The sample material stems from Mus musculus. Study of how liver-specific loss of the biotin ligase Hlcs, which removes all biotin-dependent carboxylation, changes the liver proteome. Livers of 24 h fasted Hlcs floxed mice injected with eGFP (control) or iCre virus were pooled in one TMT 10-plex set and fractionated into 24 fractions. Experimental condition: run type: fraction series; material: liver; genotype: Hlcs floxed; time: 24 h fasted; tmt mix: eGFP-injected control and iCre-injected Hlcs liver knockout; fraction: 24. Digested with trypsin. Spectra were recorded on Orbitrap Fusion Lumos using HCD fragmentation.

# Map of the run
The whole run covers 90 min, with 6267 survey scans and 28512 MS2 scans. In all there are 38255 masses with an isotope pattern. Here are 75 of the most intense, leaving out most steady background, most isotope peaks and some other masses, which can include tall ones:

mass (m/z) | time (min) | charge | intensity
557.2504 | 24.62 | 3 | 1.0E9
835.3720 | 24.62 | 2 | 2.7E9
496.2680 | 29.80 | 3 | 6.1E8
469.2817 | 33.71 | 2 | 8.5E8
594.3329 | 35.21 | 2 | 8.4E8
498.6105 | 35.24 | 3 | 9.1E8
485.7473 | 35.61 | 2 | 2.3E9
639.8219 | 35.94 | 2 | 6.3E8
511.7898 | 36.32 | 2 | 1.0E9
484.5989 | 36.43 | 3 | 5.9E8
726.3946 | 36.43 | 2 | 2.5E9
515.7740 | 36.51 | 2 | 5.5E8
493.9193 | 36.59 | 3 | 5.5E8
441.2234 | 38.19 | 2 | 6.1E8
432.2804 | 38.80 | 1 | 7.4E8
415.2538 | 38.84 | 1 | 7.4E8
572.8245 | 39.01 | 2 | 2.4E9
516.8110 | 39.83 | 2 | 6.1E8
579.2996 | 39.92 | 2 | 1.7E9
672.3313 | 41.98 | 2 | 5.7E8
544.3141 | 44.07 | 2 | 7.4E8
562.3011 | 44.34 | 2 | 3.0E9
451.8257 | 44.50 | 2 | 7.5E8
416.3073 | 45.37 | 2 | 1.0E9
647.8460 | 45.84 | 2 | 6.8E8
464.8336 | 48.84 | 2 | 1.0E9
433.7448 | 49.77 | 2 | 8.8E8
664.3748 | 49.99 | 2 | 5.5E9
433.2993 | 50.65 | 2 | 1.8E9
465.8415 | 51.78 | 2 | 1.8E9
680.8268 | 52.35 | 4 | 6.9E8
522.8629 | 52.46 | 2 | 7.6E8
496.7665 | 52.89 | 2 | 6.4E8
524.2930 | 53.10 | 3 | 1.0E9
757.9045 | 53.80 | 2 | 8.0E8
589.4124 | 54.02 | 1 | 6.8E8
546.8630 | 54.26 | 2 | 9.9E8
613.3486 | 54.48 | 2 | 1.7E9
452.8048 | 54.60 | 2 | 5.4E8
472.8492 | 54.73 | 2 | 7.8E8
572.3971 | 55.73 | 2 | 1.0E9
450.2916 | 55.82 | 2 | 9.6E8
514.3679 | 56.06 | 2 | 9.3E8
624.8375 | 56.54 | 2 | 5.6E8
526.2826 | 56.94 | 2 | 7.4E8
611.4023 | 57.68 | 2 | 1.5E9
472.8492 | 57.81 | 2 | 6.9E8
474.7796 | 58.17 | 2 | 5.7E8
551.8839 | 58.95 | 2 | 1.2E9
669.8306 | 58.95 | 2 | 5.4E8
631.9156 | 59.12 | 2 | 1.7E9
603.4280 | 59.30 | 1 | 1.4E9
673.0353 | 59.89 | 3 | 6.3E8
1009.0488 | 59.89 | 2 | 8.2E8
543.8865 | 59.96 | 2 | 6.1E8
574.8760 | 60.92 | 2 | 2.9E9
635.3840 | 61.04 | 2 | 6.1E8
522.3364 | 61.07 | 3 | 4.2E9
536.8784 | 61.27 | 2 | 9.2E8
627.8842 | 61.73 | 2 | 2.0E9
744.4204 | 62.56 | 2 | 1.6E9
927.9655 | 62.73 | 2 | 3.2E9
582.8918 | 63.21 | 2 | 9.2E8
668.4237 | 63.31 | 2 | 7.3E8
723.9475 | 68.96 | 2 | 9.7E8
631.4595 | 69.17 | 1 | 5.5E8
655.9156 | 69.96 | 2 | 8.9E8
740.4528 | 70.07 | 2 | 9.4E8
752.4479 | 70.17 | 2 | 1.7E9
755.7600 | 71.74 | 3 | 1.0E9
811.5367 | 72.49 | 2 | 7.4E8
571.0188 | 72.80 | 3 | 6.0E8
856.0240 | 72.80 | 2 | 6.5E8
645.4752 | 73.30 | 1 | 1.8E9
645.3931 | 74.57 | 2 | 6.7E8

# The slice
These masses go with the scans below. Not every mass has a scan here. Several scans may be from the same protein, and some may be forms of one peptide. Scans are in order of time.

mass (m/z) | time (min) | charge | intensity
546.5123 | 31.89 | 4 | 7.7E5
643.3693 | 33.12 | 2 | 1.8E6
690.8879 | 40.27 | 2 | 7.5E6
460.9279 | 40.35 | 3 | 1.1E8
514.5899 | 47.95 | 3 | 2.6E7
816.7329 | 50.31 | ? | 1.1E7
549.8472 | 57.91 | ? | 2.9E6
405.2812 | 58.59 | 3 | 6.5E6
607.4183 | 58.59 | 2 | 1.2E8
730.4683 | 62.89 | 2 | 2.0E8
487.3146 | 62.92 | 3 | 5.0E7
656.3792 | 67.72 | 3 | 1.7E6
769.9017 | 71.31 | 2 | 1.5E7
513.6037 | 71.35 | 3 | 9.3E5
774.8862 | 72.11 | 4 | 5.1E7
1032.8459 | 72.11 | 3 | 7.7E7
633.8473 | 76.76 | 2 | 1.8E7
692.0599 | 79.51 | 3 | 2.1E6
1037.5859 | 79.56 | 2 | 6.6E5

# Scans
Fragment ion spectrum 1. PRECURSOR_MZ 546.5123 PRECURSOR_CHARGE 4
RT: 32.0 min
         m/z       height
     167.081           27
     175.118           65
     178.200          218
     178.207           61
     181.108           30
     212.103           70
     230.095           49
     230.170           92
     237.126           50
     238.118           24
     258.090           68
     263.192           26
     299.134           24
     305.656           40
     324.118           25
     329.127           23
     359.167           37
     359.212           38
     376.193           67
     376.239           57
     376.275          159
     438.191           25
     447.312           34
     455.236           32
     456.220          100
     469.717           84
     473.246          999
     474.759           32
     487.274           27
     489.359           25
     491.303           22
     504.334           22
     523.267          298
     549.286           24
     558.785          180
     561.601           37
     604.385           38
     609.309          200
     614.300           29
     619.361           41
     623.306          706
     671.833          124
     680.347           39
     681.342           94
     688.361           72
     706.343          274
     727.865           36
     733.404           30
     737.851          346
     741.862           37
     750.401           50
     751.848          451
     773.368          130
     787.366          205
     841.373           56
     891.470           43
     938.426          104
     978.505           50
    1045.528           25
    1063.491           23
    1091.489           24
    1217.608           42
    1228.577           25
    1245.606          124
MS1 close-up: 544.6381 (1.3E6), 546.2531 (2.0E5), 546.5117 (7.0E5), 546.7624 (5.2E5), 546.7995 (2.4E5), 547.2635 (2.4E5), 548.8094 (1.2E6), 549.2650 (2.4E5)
What each peak is: 175.118 y1 +R, 376.193 y3 +NS, 473.246 y4 +P, 237.126 y4++, 305.656 y5++ +H, 681.342 y6 +A, 841.373 y7 +C[Carbamidomethyl], 938.426 y8 +P, 469.717 y8++, 359.212 b1 +[TMT6plex]-E, 549.286 b2 +W[Trp->Kynurenin], 1045.528 b6, 523.267 b6++, 558.785 b7++ +A, 1245.606 b8 +E, 623.306 b8++, 671.833 b9++ +P, 751.848 b10++ +C[Carbamidomethyl], 787.366 b11++ +A, 359.167 y3-NH3, 455.236 y4-H2O, 456.220 y4-NH3, 688.361 b3-NH3, 1228.577 b8-NH3, 614.300 b8-H2O++, 1217.608 a8, 212.103 int PN, 230.095 int PC[Carbamidomethyl]-CO, 258.090 int PC[Carbamidomethyl], 299.134 int PNS, 329.127 int PC[Carbamidomethyl]A, 230.170 whole tag
Best candidate: [TMT6plex]-EW[Trp->Kynurenin]RPQDAEPC[Carbamidomethyl]AHPNSR
Conf.: 90%
Protein: Phosphoenolpyruvate carboxykinase, cytosolic [GTP] (Pck1, Q9Z2V4)

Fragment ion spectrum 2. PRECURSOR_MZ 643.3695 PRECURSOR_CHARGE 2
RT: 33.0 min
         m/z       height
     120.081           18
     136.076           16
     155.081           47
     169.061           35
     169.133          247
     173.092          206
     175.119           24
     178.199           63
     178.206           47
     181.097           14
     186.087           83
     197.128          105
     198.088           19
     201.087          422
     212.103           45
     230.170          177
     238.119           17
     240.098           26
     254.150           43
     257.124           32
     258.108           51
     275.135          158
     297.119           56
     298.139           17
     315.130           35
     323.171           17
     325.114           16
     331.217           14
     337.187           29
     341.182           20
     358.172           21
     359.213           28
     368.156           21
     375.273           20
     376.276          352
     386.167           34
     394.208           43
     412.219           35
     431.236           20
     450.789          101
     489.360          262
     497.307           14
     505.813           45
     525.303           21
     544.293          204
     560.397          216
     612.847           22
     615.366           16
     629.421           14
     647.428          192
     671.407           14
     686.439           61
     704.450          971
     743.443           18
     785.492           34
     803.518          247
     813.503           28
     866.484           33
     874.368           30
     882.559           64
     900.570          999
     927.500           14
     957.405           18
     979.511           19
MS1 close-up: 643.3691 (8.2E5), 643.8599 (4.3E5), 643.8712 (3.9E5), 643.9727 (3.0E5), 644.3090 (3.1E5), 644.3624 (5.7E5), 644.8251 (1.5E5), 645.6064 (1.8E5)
What each peak is: 376.276 y1 +K[TMT6plex], 489.360 y2 +L, 560.397 y3 +A, 647.428 y4 +S, 704.450 y5 +G, 803.518 y6 +V, 900.570 y7 +P, 450.789 y7++, 201.087 b2 +AE, 258.108 b3 +G, 386.167 b4 +Q, 629.421 y4-H2O, 686.439 y5-H2O, 882.559 y7-H2O, 505.813 y8-H2O++, 240.098 b3-H2O, 368.156 b4-H2O, 173.092 a2, 358.172 a4, 169.133 int PV-CO, 186.087 int GQ, 197.128 int PV, 254.150 int PVG, 297.119 int EGQ-H2O, 315.130 int EGQ, 341.182 int PVGS, 412.219 int PVGSA, 525.303 int PVGSAL, 230.170 whole tag
Best candidate: AEGQPVGSALK[TMT6plex]
Conf.: 99%
Protein: Leucine-rich PPR motif-containing protein, mitochondrial (Lrpprc, Q6PB66)

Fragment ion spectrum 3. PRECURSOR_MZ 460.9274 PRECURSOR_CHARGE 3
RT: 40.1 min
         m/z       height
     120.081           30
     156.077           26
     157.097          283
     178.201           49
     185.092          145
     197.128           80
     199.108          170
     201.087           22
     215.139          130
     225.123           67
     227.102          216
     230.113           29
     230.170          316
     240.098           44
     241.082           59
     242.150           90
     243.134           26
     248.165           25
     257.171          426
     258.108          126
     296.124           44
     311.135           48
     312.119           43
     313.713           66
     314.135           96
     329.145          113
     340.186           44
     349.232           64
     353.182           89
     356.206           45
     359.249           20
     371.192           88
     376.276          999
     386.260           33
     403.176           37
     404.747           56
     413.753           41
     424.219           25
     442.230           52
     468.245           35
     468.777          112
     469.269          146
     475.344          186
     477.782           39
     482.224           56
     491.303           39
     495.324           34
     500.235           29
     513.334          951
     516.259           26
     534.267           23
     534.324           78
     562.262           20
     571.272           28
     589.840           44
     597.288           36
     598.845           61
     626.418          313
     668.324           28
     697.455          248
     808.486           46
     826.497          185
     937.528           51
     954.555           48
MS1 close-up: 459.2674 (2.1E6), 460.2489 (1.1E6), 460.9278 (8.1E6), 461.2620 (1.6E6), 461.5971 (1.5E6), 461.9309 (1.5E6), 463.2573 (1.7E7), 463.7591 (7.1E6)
What each peak is: 376.276 y1 +K[TMT6plex], 513.334 y2 +H, 257.171 y2++, 626.418 y3 +L, 313.713 y3++, 697.455 y4 +A, 349.232 y4++, 826.497 y5 +E, 413.753 y5++, 954.555 y6 +Q, 477.782 y6++, 534.324 y7++ +I, 598.845 y8++ +E, 185.092 b2 +SP, 314.135 b3 +E, 359.249 y1-NH3, 495.324 y2-H2O, 808.486 y5-H2O, 404.747 y5-H2O++, 937.528 y6-NH3, 468.777 y6-H2O++, 469.269 y6-NH3++, 589.840 y8-H2O++, 296.124 b3-H2O, 157.097 a2, 199.108 int PE-CO, 201.087 int EA, 215.139 int EI-CO, 225.123 int EI-H2O, 227.102 int PE, 230.113 int QE-CO, 240.098 int QE-H2O, 242.150 int IQ, 243.134 int EI, 258.108 int QE, 311.135 int QEA-H2O, 329.145 int QEA, 340.186 int PEI, 353.182 int EIQ-H2O, 371.192 int EIQ, 442.230 int IQEA, 468.245 int PEIQ, 500.235 int EIQE, 597.288 int PEIQE, 668.324 int PEIQEA, 230.170 whole tag
Best candidate: SPEIQEALHK[TMT6plex]
Conf.: 99%
Protein: Sterol 26-hydroxylase, mitochondrial (Cyp27a1, Q9DBG1)

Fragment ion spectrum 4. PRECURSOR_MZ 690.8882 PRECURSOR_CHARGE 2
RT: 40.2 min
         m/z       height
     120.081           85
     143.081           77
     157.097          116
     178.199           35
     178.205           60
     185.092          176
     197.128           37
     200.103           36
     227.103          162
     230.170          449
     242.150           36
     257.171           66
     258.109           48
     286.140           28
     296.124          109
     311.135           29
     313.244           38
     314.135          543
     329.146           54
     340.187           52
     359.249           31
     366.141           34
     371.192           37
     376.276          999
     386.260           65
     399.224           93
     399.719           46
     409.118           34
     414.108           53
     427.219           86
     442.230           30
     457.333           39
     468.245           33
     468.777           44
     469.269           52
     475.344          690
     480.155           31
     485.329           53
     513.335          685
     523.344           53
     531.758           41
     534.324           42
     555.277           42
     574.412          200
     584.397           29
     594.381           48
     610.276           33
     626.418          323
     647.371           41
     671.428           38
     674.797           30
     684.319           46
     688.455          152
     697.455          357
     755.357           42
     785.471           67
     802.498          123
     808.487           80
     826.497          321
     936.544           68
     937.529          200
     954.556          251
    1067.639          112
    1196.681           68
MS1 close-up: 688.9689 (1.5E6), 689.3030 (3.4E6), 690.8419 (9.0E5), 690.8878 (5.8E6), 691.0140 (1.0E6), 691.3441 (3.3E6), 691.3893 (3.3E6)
The same neutral mass as scan 3, at another charge and at about the same time. The peaks in common include scan 3's b3, y1, y2, y3, y4, y5, y6 and y7++.
What each peak is: 376.276 y1 +K[TMT6plex], 513.335 y2 +H, 626.418 y3 +L, 697.455 y4 +A, 826.497 y5 +E, 954.556 y6 +Q, 1067.639 y7 +I, 534.324 y7++, 1196.681 y8 +E, 647.371 y9++ +P, 185.092 b2 +SP, 314.135 b3 +E, 427.219 b4 +I, 555.277 b5 +Q, 684.319 b6 +E, 755.357 b7 +A, 359.249 y1-NH3, 808.487 y5-H2O, 936.544 y6-H2O, 937.529 y6-NH3, 468.777 y6-H2O++, 469.269 y6-NH3++, 296.124 b3-H2O, 157.097 a2, 286.140 a3, 399.224 a4, 227.103 int PE, 242.150 int IQ, 258.109 int QE, 311.135 int QEA-H2O, 329.146 int QEA, 340.187 int PEI, 371.192 int EIQ, 442.230 int IQEA, 468.245 int PEIQ, 230.170 whole tag
Best candidate: SPEIQEALHK[TMT6plex]
Conf.: 99%
Protein: Sterol 26-hydroxylase, mitochondrial (Cyp27a1, Q9DBG1)

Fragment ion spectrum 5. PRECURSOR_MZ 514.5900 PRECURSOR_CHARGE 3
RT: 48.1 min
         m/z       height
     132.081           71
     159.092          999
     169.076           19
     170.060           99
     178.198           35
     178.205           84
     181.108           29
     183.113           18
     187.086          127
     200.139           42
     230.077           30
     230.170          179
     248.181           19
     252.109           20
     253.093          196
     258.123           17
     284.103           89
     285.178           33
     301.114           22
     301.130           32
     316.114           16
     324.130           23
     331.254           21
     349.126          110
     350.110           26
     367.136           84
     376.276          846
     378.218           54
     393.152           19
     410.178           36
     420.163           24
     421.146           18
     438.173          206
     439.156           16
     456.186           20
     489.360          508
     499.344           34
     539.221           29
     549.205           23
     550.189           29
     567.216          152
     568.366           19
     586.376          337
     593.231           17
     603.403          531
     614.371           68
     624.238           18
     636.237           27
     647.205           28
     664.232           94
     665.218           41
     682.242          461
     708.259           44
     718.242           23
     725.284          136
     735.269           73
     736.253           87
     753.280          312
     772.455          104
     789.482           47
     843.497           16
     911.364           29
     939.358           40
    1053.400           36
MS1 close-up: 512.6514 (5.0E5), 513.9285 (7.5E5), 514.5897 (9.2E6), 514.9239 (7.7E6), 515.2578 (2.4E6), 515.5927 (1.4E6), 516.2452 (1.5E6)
What each peak is: 376.276 y1 +K[TMT6plex], 489.360 y2 +L, 603.403 y3 +N, 789.482 y4 +W, 253.093 b2 +HD, 367.136 b3 +N, 438.173 b4 +A, 567.216 b5 +E, 682.242 b6 +D, 753.280 b7 +A, 939.358 b8 +W, 1053.400 b9 +N, 586.376 y3-NH3, 772.455 y4-NH3, 843.497 y5-NH3, 349.126 b3-H2O, 350.110 b3-NH3, 420.163 b4-H2O, 421.146 b4-NH3, 549.205 b5-H2O, 550.189 b5-NH3, 664.232 b6-H2O, 665.218 b6-NH3, 735.269 b7-H2O, 736.253 b7-NH3, 410.178 a4, 539.221 a5, 725.284 a7, 911.364 a8, 230.077 int DN, 258.123 int AW, 301.114 int DNA, 301.130 int WN, 316.114 int AED, 159.092 imm(W), 230.170 whole tag
Best candidate: HDNAEDAWNLK[TMT6plex]
Conf.: 99%
Protein: Leucine-rich PPR motif-containing protein, mitochondrial (Lrpprc, Q6PB66)

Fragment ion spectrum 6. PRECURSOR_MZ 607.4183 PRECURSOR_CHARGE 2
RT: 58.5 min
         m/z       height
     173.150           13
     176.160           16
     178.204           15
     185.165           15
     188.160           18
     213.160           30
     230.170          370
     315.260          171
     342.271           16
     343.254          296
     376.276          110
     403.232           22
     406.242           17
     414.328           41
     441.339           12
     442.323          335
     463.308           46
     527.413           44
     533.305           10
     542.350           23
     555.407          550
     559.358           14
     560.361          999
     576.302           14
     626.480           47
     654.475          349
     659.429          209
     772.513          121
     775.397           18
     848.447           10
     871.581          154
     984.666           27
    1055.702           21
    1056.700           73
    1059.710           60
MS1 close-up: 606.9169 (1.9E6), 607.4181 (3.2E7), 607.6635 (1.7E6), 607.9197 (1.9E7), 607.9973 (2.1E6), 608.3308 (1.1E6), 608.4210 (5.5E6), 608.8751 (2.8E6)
What each peak is: 376.276 y1 +K[TMT6plex], 463.308 y2 +S, 560.361 y3 +P, 659.429 y4 +V, 772.513 y5 +L, 871.581 y6 +V, 343.254 b1 +[TMT6plex]-I, 442.323 b2 +V, 555.407 b3 +L, 654.475 b4 +V, 542.350 y3-H2O, 315.260 a1, 414.328 a2, 527.413 a3, 626.480 a4, 185.165 int VL-CO, 213.160 int VL, 230.170 whole tag
Best candidate: [TMT6plex]-IVLVPSK[TMT6plex]
Conf.: 85%
Next best: [TMT6plex]-LVLVPSK[TMT6plex] 10%
The sequence fits with Ile and with Leu.
Protein: Sterol 26-hydroxylase, mitochondrial (Cyp27a1, Q9DBG1) (or a close relative)

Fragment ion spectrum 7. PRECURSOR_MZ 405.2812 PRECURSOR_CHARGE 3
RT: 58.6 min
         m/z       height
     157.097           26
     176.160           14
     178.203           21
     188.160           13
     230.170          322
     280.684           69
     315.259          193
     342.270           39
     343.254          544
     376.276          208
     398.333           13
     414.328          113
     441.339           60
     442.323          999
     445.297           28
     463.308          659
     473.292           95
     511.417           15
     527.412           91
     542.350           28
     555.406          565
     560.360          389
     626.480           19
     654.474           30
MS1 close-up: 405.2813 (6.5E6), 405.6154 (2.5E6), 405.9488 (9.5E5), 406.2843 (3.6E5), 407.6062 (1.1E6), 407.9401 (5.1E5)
The same neutral mass as scan 6, at another charge and at about the same time. The peaks in common include scan 6's b1, b2, b3, b4, y1, y2 and y3.
What each peak is: 376.276 y1 +K[TMT6plex], 463.308 y2 +S, 560.360 y3 +P, 280.684 y3++, 343.254 b1 +[TMT6plex]-I, 442.323 b2 +V, 555.406 b3 +L, 654.474 b4 +V, 445.297 y2-H2O, 542.350 y3-H2O, 315.259 a1, 414.328 a2, 527.412 a3, 626.480 a4, 230.170 whole tag
Best candidate: [TMT6plex]-IVLVPSK[TMT6plex]
Conf.: 85%
Next best: [TMT6plex]-LVLVPSK[TMT6plex] 10%
The sequence fits with Ile and with Leu.
Protein: Sterol 26-hydroxylase, mitochondrial (Cyp27a1, Q9DBG1) (or a close relative)

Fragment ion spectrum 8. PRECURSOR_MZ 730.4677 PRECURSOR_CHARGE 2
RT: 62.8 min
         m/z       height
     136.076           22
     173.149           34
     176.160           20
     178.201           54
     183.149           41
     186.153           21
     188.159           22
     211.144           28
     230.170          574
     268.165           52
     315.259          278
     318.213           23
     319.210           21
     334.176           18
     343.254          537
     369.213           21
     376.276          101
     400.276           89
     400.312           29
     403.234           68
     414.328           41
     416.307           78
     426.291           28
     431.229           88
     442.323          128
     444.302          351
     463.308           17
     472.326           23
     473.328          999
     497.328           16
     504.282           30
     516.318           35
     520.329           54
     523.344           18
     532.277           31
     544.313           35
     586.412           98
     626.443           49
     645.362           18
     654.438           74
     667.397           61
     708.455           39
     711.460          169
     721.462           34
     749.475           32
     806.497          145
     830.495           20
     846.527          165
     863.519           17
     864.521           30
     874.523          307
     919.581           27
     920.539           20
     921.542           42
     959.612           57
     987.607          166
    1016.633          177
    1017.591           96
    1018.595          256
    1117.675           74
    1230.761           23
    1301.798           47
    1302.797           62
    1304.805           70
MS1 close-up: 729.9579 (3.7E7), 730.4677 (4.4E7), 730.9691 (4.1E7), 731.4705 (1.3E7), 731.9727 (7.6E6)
What each peak is: 376.276 y1 +K[TMT6plex], 473.328 y2 +P, 586.412 y3 +I, 749.475 y4 +Y, 806.497 y5 +G, 919.581 y6 +I, 1016.633 y7 +P, 1117.675 y8 +T, 343.254 b1 +[TMT6plex]-L, 444.302 b2 +T, 654.438 b4 +PI, 711.460 b5 +G, 874.523 b6 +Y, 987.607 b7 +I, 426.291 b2-H2O, 523.344 b3-H2O, 315.259 a1, 416.307 a2, 626.443 a4, 846.527 a6, 959.612 a7, 721.462 parent-H2O++, 183.149 int PI-CO, 211.144 int PI, 268.165 int PIG, 334.176 int IGY, 369.213 int TPIG, 431.229 int PIGY, 544.313 int PIGYI, 136.076 imm(Y), 230.170 whole tag
Best candidate: [TMT6plex]-LTPIGYIPK[TMT6plex]
Conf.: 99%
Protein: Phosphoenolpyruvate carboxykinase, cytosolic [GTP] (Pck1, Q9Z2V4)
Likely also present: [TMT6plex]-LVPGPVFGSK[TMT6plex] [z=2] - 442.323 b2, 463.308 y2, 520.329 y3, 667.397 y4, 863.519 y6, 920.539 y7, 1017.591 y8

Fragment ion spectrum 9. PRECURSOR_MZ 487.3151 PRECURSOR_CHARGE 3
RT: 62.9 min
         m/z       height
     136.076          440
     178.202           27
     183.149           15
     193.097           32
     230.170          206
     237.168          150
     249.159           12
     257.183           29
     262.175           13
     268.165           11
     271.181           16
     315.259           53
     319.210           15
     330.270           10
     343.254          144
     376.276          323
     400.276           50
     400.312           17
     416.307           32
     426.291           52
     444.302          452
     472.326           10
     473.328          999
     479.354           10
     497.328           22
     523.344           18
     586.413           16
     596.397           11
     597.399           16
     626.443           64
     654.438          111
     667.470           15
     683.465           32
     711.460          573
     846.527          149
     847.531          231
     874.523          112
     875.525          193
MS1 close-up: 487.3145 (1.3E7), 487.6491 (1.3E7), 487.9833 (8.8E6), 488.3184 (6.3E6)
Same neutral mass as scan 8, at another charge and at about the same time. The peaks in common include that scan's b1, b2, b4, b5, b6, y1, y2 and y3.
What each peak is: 376.276 y1 +K[TMT6plex], 473.328 y2 +P, 237.168 y2++, 586.413 y3 +I, 343.254 b1 +[TMT6plex]-L, 444.302 b2 +T, 654.438 b4 +PI, 711.460 b5 +G, 874.523 b6 +Y, 426.291 b2-H2O, 523.344 b3-H2O, 315.259 a1, 416.307 a2, 626.443 a4, 683.465 a5, 846.527 a6, 268.165 int PIG, 136.076 imm(Y), 230.170 whole tag
Best candidate: [TMT6plex]-LTPIGYIPK[TMT6plex]
Conf.: 99%
Protein: Phosphoenolpyruvate carboxykinase, cytosolic [GTP] (Pck1, Q9Z2V4)

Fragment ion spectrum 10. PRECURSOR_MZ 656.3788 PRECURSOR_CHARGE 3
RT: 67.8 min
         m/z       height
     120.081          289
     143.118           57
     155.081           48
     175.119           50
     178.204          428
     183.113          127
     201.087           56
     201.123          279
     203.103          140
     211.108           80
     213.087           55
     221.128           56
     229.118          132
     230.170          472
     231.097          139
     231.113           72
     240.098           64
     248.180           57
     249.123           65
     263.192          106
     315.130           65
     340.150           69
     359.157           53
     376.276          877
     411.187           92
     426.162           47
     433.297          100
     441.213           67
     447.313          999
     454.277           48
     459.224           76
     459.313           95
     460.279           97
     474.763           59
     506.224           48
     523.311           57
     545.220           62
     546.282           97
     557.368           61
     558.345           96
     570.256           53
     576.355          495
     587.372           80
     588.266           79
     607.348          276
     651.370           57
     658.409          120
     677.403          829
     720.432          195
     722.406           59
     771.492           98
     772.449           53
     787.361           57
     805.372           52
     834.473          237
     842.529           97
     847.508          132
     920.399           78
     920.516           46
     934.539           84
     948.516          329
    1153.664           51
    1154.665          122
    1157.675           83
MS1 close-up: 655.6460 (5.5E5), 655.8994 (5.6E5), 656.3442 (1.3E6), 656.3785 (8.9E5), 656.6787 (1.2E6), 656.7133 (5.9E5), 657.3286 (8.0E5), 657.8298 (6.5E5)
What each peak is: 376.276 y1 +K[TMT6plex], 523.311 y2 +M[Oxidation], 651.370 y3 +Q, 722.406 y4 +A, 460.279 b2 +[TMT6plex]-MV, 607.348 b3 +F, 720.432 b4 +I, 834.473 b5 +N, 948.516 b6 +N, 459.313 y2-CH4SO, 587.372 y3-CH4SO, 658.409 y4-CH4SO, 771.492 y5-CH4SO, 842.529 y6-CH4SO, 120.081 imm(F), 230.170 whole tag
Best candidate: [TMT6plex]-MVFINNIALAQM[Oxidation]K[TMT6plex]
Conf.: 99%
Protein: Leucine-rich PPR motif-containing protein, mitochondrial (Lrpprc, Q6PB66)

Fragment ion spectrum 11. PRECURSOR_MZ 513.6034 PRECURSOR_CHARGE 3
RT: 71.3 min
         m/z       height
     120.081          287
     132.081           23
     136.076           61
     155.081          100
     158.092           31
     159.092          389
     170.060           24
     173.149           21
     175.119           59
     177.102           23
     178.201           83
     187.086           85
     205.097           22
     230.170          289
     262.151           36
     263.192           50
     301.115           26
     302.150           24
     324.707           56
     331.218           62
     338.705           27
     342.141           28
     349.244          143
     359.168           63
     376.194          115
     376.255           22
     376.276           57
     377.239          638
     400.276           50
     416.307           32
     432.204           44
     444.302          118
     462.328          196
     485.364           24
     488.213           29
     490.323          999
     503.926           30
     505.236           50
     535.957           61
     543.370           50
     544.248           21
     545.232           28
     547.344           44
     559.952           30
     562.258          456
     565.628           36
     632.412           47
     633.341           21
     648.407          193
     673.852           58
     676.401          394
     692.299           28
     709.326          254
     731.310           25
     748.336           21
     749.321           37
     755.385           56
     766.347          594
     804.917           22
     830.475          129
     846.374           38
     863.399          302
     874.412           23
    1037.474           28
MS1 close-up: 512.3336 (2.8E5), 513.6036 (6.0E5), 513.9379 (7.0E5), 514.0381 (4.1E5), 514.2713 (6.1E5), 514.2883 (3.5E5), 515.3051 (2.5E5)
What each peak is: 175.119 y1 +R, 262.151 y2 +S, 376.194 y3 +N, 505.236 y4 +E, 562.258 y5 +G, 709.326 y6 +F, 766.347 y7 +G, 863.399 y8 +P, 432.204 y8++, 377.239 b1 +[TMT6plex]-F, 490.323 b2 +L, 676.401 b3 +W, 830.475 b5 +PG, 158.092 y1-NH3, 359.168 y3-NH3, 488.213 y4-NH3, 544.248 y5-H2O, 545.232 y5-NH3, 692.299 y6-NH3, 748.336 y7-H2O, 749.321 y7-NH3, 846.374 y8-NH3, 349.244 a1, 462.328 a2, 648.407 a3, 155.081 int PG, 177.102 int GF-CO, 205.097 int GF, 301.115 int GEN, 302.150 int PGF, 120.081 imm(F), 159.092 imm(W), 230.170 whole tag
Best candidate: [TMT6plex]-FLWPGFGENSR
Conf.: 99%
Protein: Phosphoenolpyruvate carboxykinase, cytosolic [GTP] (Pck1, Q9Z2V4)

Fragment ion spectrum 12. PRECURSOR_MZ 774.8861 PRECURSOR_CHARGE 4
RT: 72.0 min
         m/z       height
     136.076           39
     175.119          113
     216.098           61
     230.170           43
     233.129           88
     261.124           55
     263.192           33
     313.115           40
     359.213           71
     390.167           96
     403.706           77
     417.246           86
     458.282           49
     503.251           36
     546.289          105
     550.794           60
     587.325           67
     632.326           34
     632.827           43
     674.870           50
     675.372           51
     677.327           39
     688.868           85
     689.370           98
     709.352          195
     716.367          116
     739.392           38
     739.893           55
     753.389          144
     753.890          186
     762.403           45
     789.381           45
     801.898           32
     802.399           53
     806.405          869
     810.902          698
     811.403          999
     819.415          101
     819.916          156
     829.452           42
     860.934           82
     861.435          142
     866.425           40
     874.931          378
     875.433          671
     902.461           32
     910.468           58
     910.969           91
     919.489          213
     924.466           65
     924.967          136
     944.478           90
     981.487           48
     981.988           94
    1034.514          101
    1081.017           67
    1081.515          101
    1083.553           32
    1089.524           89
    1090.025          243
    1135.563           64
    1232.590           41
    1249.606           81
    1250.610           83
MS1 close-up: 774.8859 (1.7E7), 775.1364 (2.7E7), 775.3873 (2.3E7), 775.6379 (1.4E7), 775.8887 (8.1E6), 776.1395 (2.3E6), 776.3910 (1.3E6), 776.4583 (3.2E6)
What each peak is: 175.119 y1 +R, 417.246 y3 +IE, 546.289 y4 +E, 709.352 y5 +Y, 806.405 y6 +P, 403.706 y6++, 919.489 y7 +L, 1034.514 y8 +D, 1135.563 y9 +T, 1249.606 y10 +N, 359.213 b1 +[TMT6plex]-E, 458.282 b2 +V, 587.325 b3 +E, 716.367 b4 +E, 829.452 b5 +I, 944.478 b6 +D, 550.794 b7++ +R, 632.326 b8++ +Y, 688.868 b9++ +L, 753.389 b10++ +E, 810.902 b11++ +D, 874.931 b12++ +Q, 924.466 b13++ +V, 981.487 b14++ +N, 1089.524 b16++ +TD, 789.381 y6-NH3, 902.461 y7-NH3, 1232.590 y10-NH3, 1083.553 b7-NH3, 801.898 b11-H2O++, 866.425 b12-NH3++, 1081.017 b16-NH3++, 216.098 int NT, 233.129 int PY-CO, 261.124 int PY, 390.167 int PYE, 503.251 int LPYE, 136.076 imm(Y), 230.170 whole tag, 632.827 b8++ M+1, 689.370 b9++ M+1, 753.890 b10++ M+1, 802.399 b11-H2O++ M+1, 811.403 b11++ M+1, 875.433 b12++ M+1, 924.967 b13++ M+1, 981.988 b14++ M+1, 1081.515 b16-NH3++ M+1, 1250.610 y10 M+1
Best candidate: [TMT6plex]-EVEEIDRYLEDQVNTDLPYEIER
Conf.: 99%
Protein: Phosphoenolpyruvate carboxykinase, cytosolic [GTP] (Pck1, Q9Z2V4)

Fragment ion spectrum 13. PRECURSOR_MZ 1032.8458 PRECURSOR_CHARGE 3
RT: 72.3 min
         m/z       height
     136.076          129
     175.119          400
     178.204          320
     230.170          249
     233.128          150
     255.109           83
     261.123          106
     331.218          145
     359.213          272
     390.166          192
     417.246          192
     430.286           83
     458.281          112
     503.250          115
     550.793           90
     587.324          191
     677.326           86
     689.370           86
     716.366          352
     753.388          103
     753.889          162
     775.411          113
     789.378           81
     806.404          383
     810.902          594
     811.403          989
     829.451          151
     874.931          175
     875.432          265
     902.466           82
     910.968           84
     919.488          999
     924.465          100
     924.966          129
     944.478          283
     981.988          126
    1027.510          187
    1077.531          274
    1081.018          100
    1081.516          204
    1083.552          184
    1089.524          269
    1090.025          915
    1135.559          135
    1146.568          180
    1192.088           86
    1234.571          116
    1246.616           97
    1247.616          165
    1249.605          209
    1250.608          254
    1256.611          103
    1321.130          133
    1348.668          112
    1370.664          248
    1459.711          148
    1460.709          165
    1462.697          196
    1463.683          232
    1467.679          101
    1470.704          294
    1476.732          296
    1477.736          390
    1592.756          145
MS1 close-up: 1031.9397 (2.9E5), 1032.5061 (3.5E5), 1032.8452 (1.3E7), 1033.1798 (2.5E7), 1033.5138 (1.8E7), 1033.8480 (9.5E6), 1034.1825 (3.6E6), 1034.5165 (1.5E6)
The same neutral mass as scan 12, in a different charge state and at about the same time. The peaks in common include scan 12's b13++, b16++, y1, y3, y6, y7, y9 and y10.
What each peak is: 175.119 y1 +R, 417.246 y3 +IE, 806.404 y6 +PYE, 919.488 y7 +L, 1135.559 y9 +TD, 1249.605 y10 +N, 1348.668 y11 +V, 1476.732 y12 +Q, 359.213 b1 +[TMT6plex]-E, 458.281 b2 +V, 587.324 b3 +E, 716.366 b4 +E, 829.451 b5 +I, 944.478 b6 +D, 550.793 b7++ +R, 753.388 b10++ +YLE, 810.902 b11++ +D, 874.931 b12++ +Q, 924.465 b13++ +V, 1089.524 b16++ +NTD, 789.378 y6-NH3, 902.466 y7-NH3, 1459.711 y12-NH3, 1083.552 b7-NH3, 1246.616 b8-NH3, 1081.018 b16-NH3++, 331.218 a1, 430.286 a2, 233.128 int PY-CO, 261.123 int PY, 390.166 int PYE, 503.250 int LPYE, 136.076 imm(Y), 230.170 whole tag, 753.889 b10++ M+1, 811.403 b11++ M+1, 875.432 b12++ M+1, 924.966 b13++ M+1, 1081.516 b16-NH3++ M+1, 1250.608 y10 M+1, 1460.709 y12-NH3 M+1, 1477.736 y12 M+1
Best candidate: [TMT6plex]-EVEEIDRYLEDQVNTDLPYEIER
Conf.: 99%
Protein: Phosphoenolpyruvate carboxykinase, cytosolic [GTP] (Pck1, Q9Z2V4)

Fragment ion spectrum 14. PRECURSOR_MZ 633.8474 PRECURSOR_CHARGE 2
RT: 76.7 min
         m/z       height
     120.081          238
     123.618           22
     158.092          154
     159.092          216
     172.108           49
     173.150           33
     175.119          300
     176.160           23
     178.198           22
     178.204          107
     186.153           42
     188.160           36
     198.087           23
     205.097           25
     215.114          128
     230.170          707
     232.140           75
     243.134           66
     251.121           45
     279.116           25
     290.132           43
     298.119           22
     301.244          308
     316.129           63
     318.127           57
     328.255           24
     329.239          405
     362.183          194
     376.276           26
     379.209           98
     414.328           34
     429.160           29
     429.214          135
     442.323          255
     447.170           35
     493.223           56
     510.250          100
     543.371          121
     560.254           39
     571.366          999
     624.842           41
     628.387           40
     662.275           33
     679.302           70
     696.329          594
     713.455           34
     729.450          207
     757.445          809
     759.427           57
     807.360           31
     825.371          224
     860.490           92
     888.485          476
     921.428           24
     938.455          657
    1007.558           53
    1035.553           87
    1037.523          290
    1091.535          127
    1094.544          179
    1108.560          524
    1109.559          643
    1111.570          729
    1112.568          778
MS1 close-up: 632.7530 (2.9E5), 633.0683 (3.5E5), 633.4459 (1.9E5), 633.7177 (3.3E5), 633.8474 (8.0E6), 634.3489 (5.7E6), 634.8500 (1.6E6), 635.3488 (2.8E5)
What each peak is: 175.119 y1 +R, 232.140 y2 +G, 379.209 y3 +F, 510.250 y4 +M, 696.329 y5 +W, 825.371 y6 +E, 938.455 y7 +L, 329.239 b1 +[TMT6plex]-V, 442.323 b2 +L, 571.366 b3 +E, 757.445 b4 +W, 888.485 b5 +M, 1035.553 b6 +F, 158.092 y1-NH3, 215.114 y2-NH3, 362.183 y3-NH3, 493.223 y4-NH3, 679.302 y5-NH3, 807.360 y6-H2O, 921.428 y7-NH3, 301.244 a1, 414.328 a2, 543.371 a3, 729.450 a4, 860.490 a5, 1007.558 a6, 624.842 parent-H2O++, 205.097 int FG, 243.134 int LE, 251.121 int MF-CO, 279.116 int MF, 290.132 int WM-CO, 298.119 int EW-H2O, 316.129 int EW, 318.127 int WM, 429.160 int EWM-H2O, 429.214 int LEW, 447.170 int EWM, 560.254 int LEWM, 120.081 imm(F), 159.092 imm(W), 230.170 whole tag
Best candidate: [TMT6plex]-VLEWMFGR
Conf.: 99%
Protein: Phosphoenolpyruvate carboxykinase, cytosolic [GTP] (Pck1, Q9Z2V4)

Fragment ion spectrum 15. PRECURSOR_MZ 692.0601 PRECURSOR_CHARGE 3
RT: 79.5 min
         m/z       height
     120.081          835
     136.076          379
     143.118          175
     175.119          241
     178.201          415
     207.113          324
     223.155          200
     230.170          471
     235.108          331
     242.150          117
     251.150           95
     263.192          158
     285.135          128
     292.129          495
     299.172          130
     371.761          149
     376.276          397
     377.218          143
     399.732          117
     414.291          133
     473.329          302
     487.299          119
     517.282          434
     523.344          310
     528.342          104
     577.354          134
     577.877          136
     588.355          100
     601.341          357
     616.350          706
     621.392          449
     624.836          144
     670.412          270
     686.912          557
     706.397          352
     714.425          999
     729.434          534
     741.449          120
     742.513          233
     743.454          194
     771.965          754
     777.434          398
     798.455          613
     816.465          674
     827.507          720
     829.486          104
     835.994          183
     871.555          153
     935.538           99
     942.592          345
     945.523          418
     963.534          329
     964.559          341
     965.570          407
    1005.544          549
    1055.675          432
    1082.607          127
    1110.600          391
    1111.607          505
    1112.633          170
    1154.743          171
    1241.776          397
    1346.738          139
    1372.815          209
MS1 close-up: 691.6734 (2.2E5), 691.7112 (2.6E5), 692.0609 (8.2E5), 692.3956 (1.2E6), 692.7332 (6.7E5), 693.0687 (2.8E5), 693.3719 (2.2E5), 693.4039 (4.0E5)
What each peak is: 175.119 y1 +R, 487.299 y5, 601.341 y6 +N, 714.425 y7 +L, 827.507 y8 +I, 964.559 y9 +H, 517.282 b3 +[TMT6plex]-DAT, 616.350 b4 +V, 729.434 b5 +L, 816.465 b6 +S, 963.534 b7 +F, 1110.600 b8 +F, 798.455 b6-H2O, 945.523 b7-H2O, 588.355 a4, 935.538 a7, 1082.607 a8, 120.081 imm(F), 230.170 whole tag, 965.570 y9 M+1, 1111.607 b8 M+1
Best candidate: [TMT6plex]-DATVLSFFHILNGAALR
Conf.: 99%
Protein: Leucine-rich PPR motif-containing protein, mitochondrial (Lrpprc, Q6PB66)

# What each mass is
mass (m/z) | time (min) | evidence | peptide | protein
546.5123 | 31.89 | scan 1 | [TMT6plex]-EW[Trp->Kynurenin]RPQDAEPC[Carbamidomethyl]AHPNSR | Pck1
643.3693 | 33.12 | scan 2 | AEGQPVGSALK[TMT6plex] | Lrpprc
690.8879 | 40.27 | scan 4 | SPEIQEALHK[TMT6plex] | Cyp27a1
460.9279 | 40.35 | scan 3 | SPEIQEALHK[TMT6plex] | Cyp27a1
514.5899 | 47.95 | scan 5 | HDNAEDAWNLK[TMT6plex] | Lrpprc
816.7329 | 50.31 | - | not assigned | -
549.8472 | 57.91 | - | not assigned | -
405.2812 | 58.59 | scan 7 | [TMT6plex]-IVLVPSK[TMT6plex] | Cyp27a1 (or a close relative)
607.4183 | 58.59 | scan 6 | [TMT6plex]-IVLVPSK[TMT6plex] | Cyp27a1 (or a close relative)
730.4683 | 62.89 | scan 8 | [TMT6plex]-LTPIGYIPK[TMT6plex] | Pck1
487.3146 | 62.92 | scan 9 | [TMT6plex]-LTPIGYIPK[TMT6plex] | Pck1
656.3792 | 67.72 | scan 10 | [TMT6plex]-MVFINNIALAQM[Oxidation]K[TMT6plex] | Lrpprc
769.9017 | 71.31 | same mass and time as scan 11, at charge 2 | [TMT6plex]-FLWPGFGENSR | Pck1
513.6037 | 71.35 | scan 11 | [TMT6plex]-FLWPGFGENSR | Pck1
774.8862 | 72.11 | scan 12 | [TMT6plex]-EVEEIDRYLEDQVNTDLPYEIER | Pck1
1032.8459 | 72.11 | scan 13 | [TMT6plex]-EVEEIDRYLEDQVNTDLPYEIER | Pck1
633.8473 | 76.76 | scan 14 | [TMT6plex]-VLEWMFGR | Pck1
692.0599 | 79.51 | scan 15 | [TMT6plex]-DATVLSFFHILNGAALR | Lrpprc
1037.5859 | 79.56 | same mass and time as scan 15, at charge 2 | [TMT6plex]-DATVLSFFHILNGAALR | Lrpprc

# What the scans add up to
- Scans 1, 8, 9, 11, 12, 13 and 14: 5 peptides of Phosphoenolpyruvate carboxykinase, cytosolic [GTP] (Pck1, Q9Z2V4). These scans cover residues 390-405, 525-543, 552-560 and 588-610 of its 622 residues.
- Scans 2, 5, 10 and 15: 4 peptides of Leucine-rich PPR motif-containing protein, mitochondrial (Lrpprc, Q6PB66). These scans cover residues 672-682, 723-733, 782-798 and 1175-1187 of its 1392 residues.
- Scans 3, 4, 6 and 7: 2 peptides of Sterol 26-hydroxylase, mitochondrial (Cyp27a1, Q9DBG1). These scans cover residues 356-365 and 517-523 of its 533 residues. 1 of the peptides could also come from a close relative.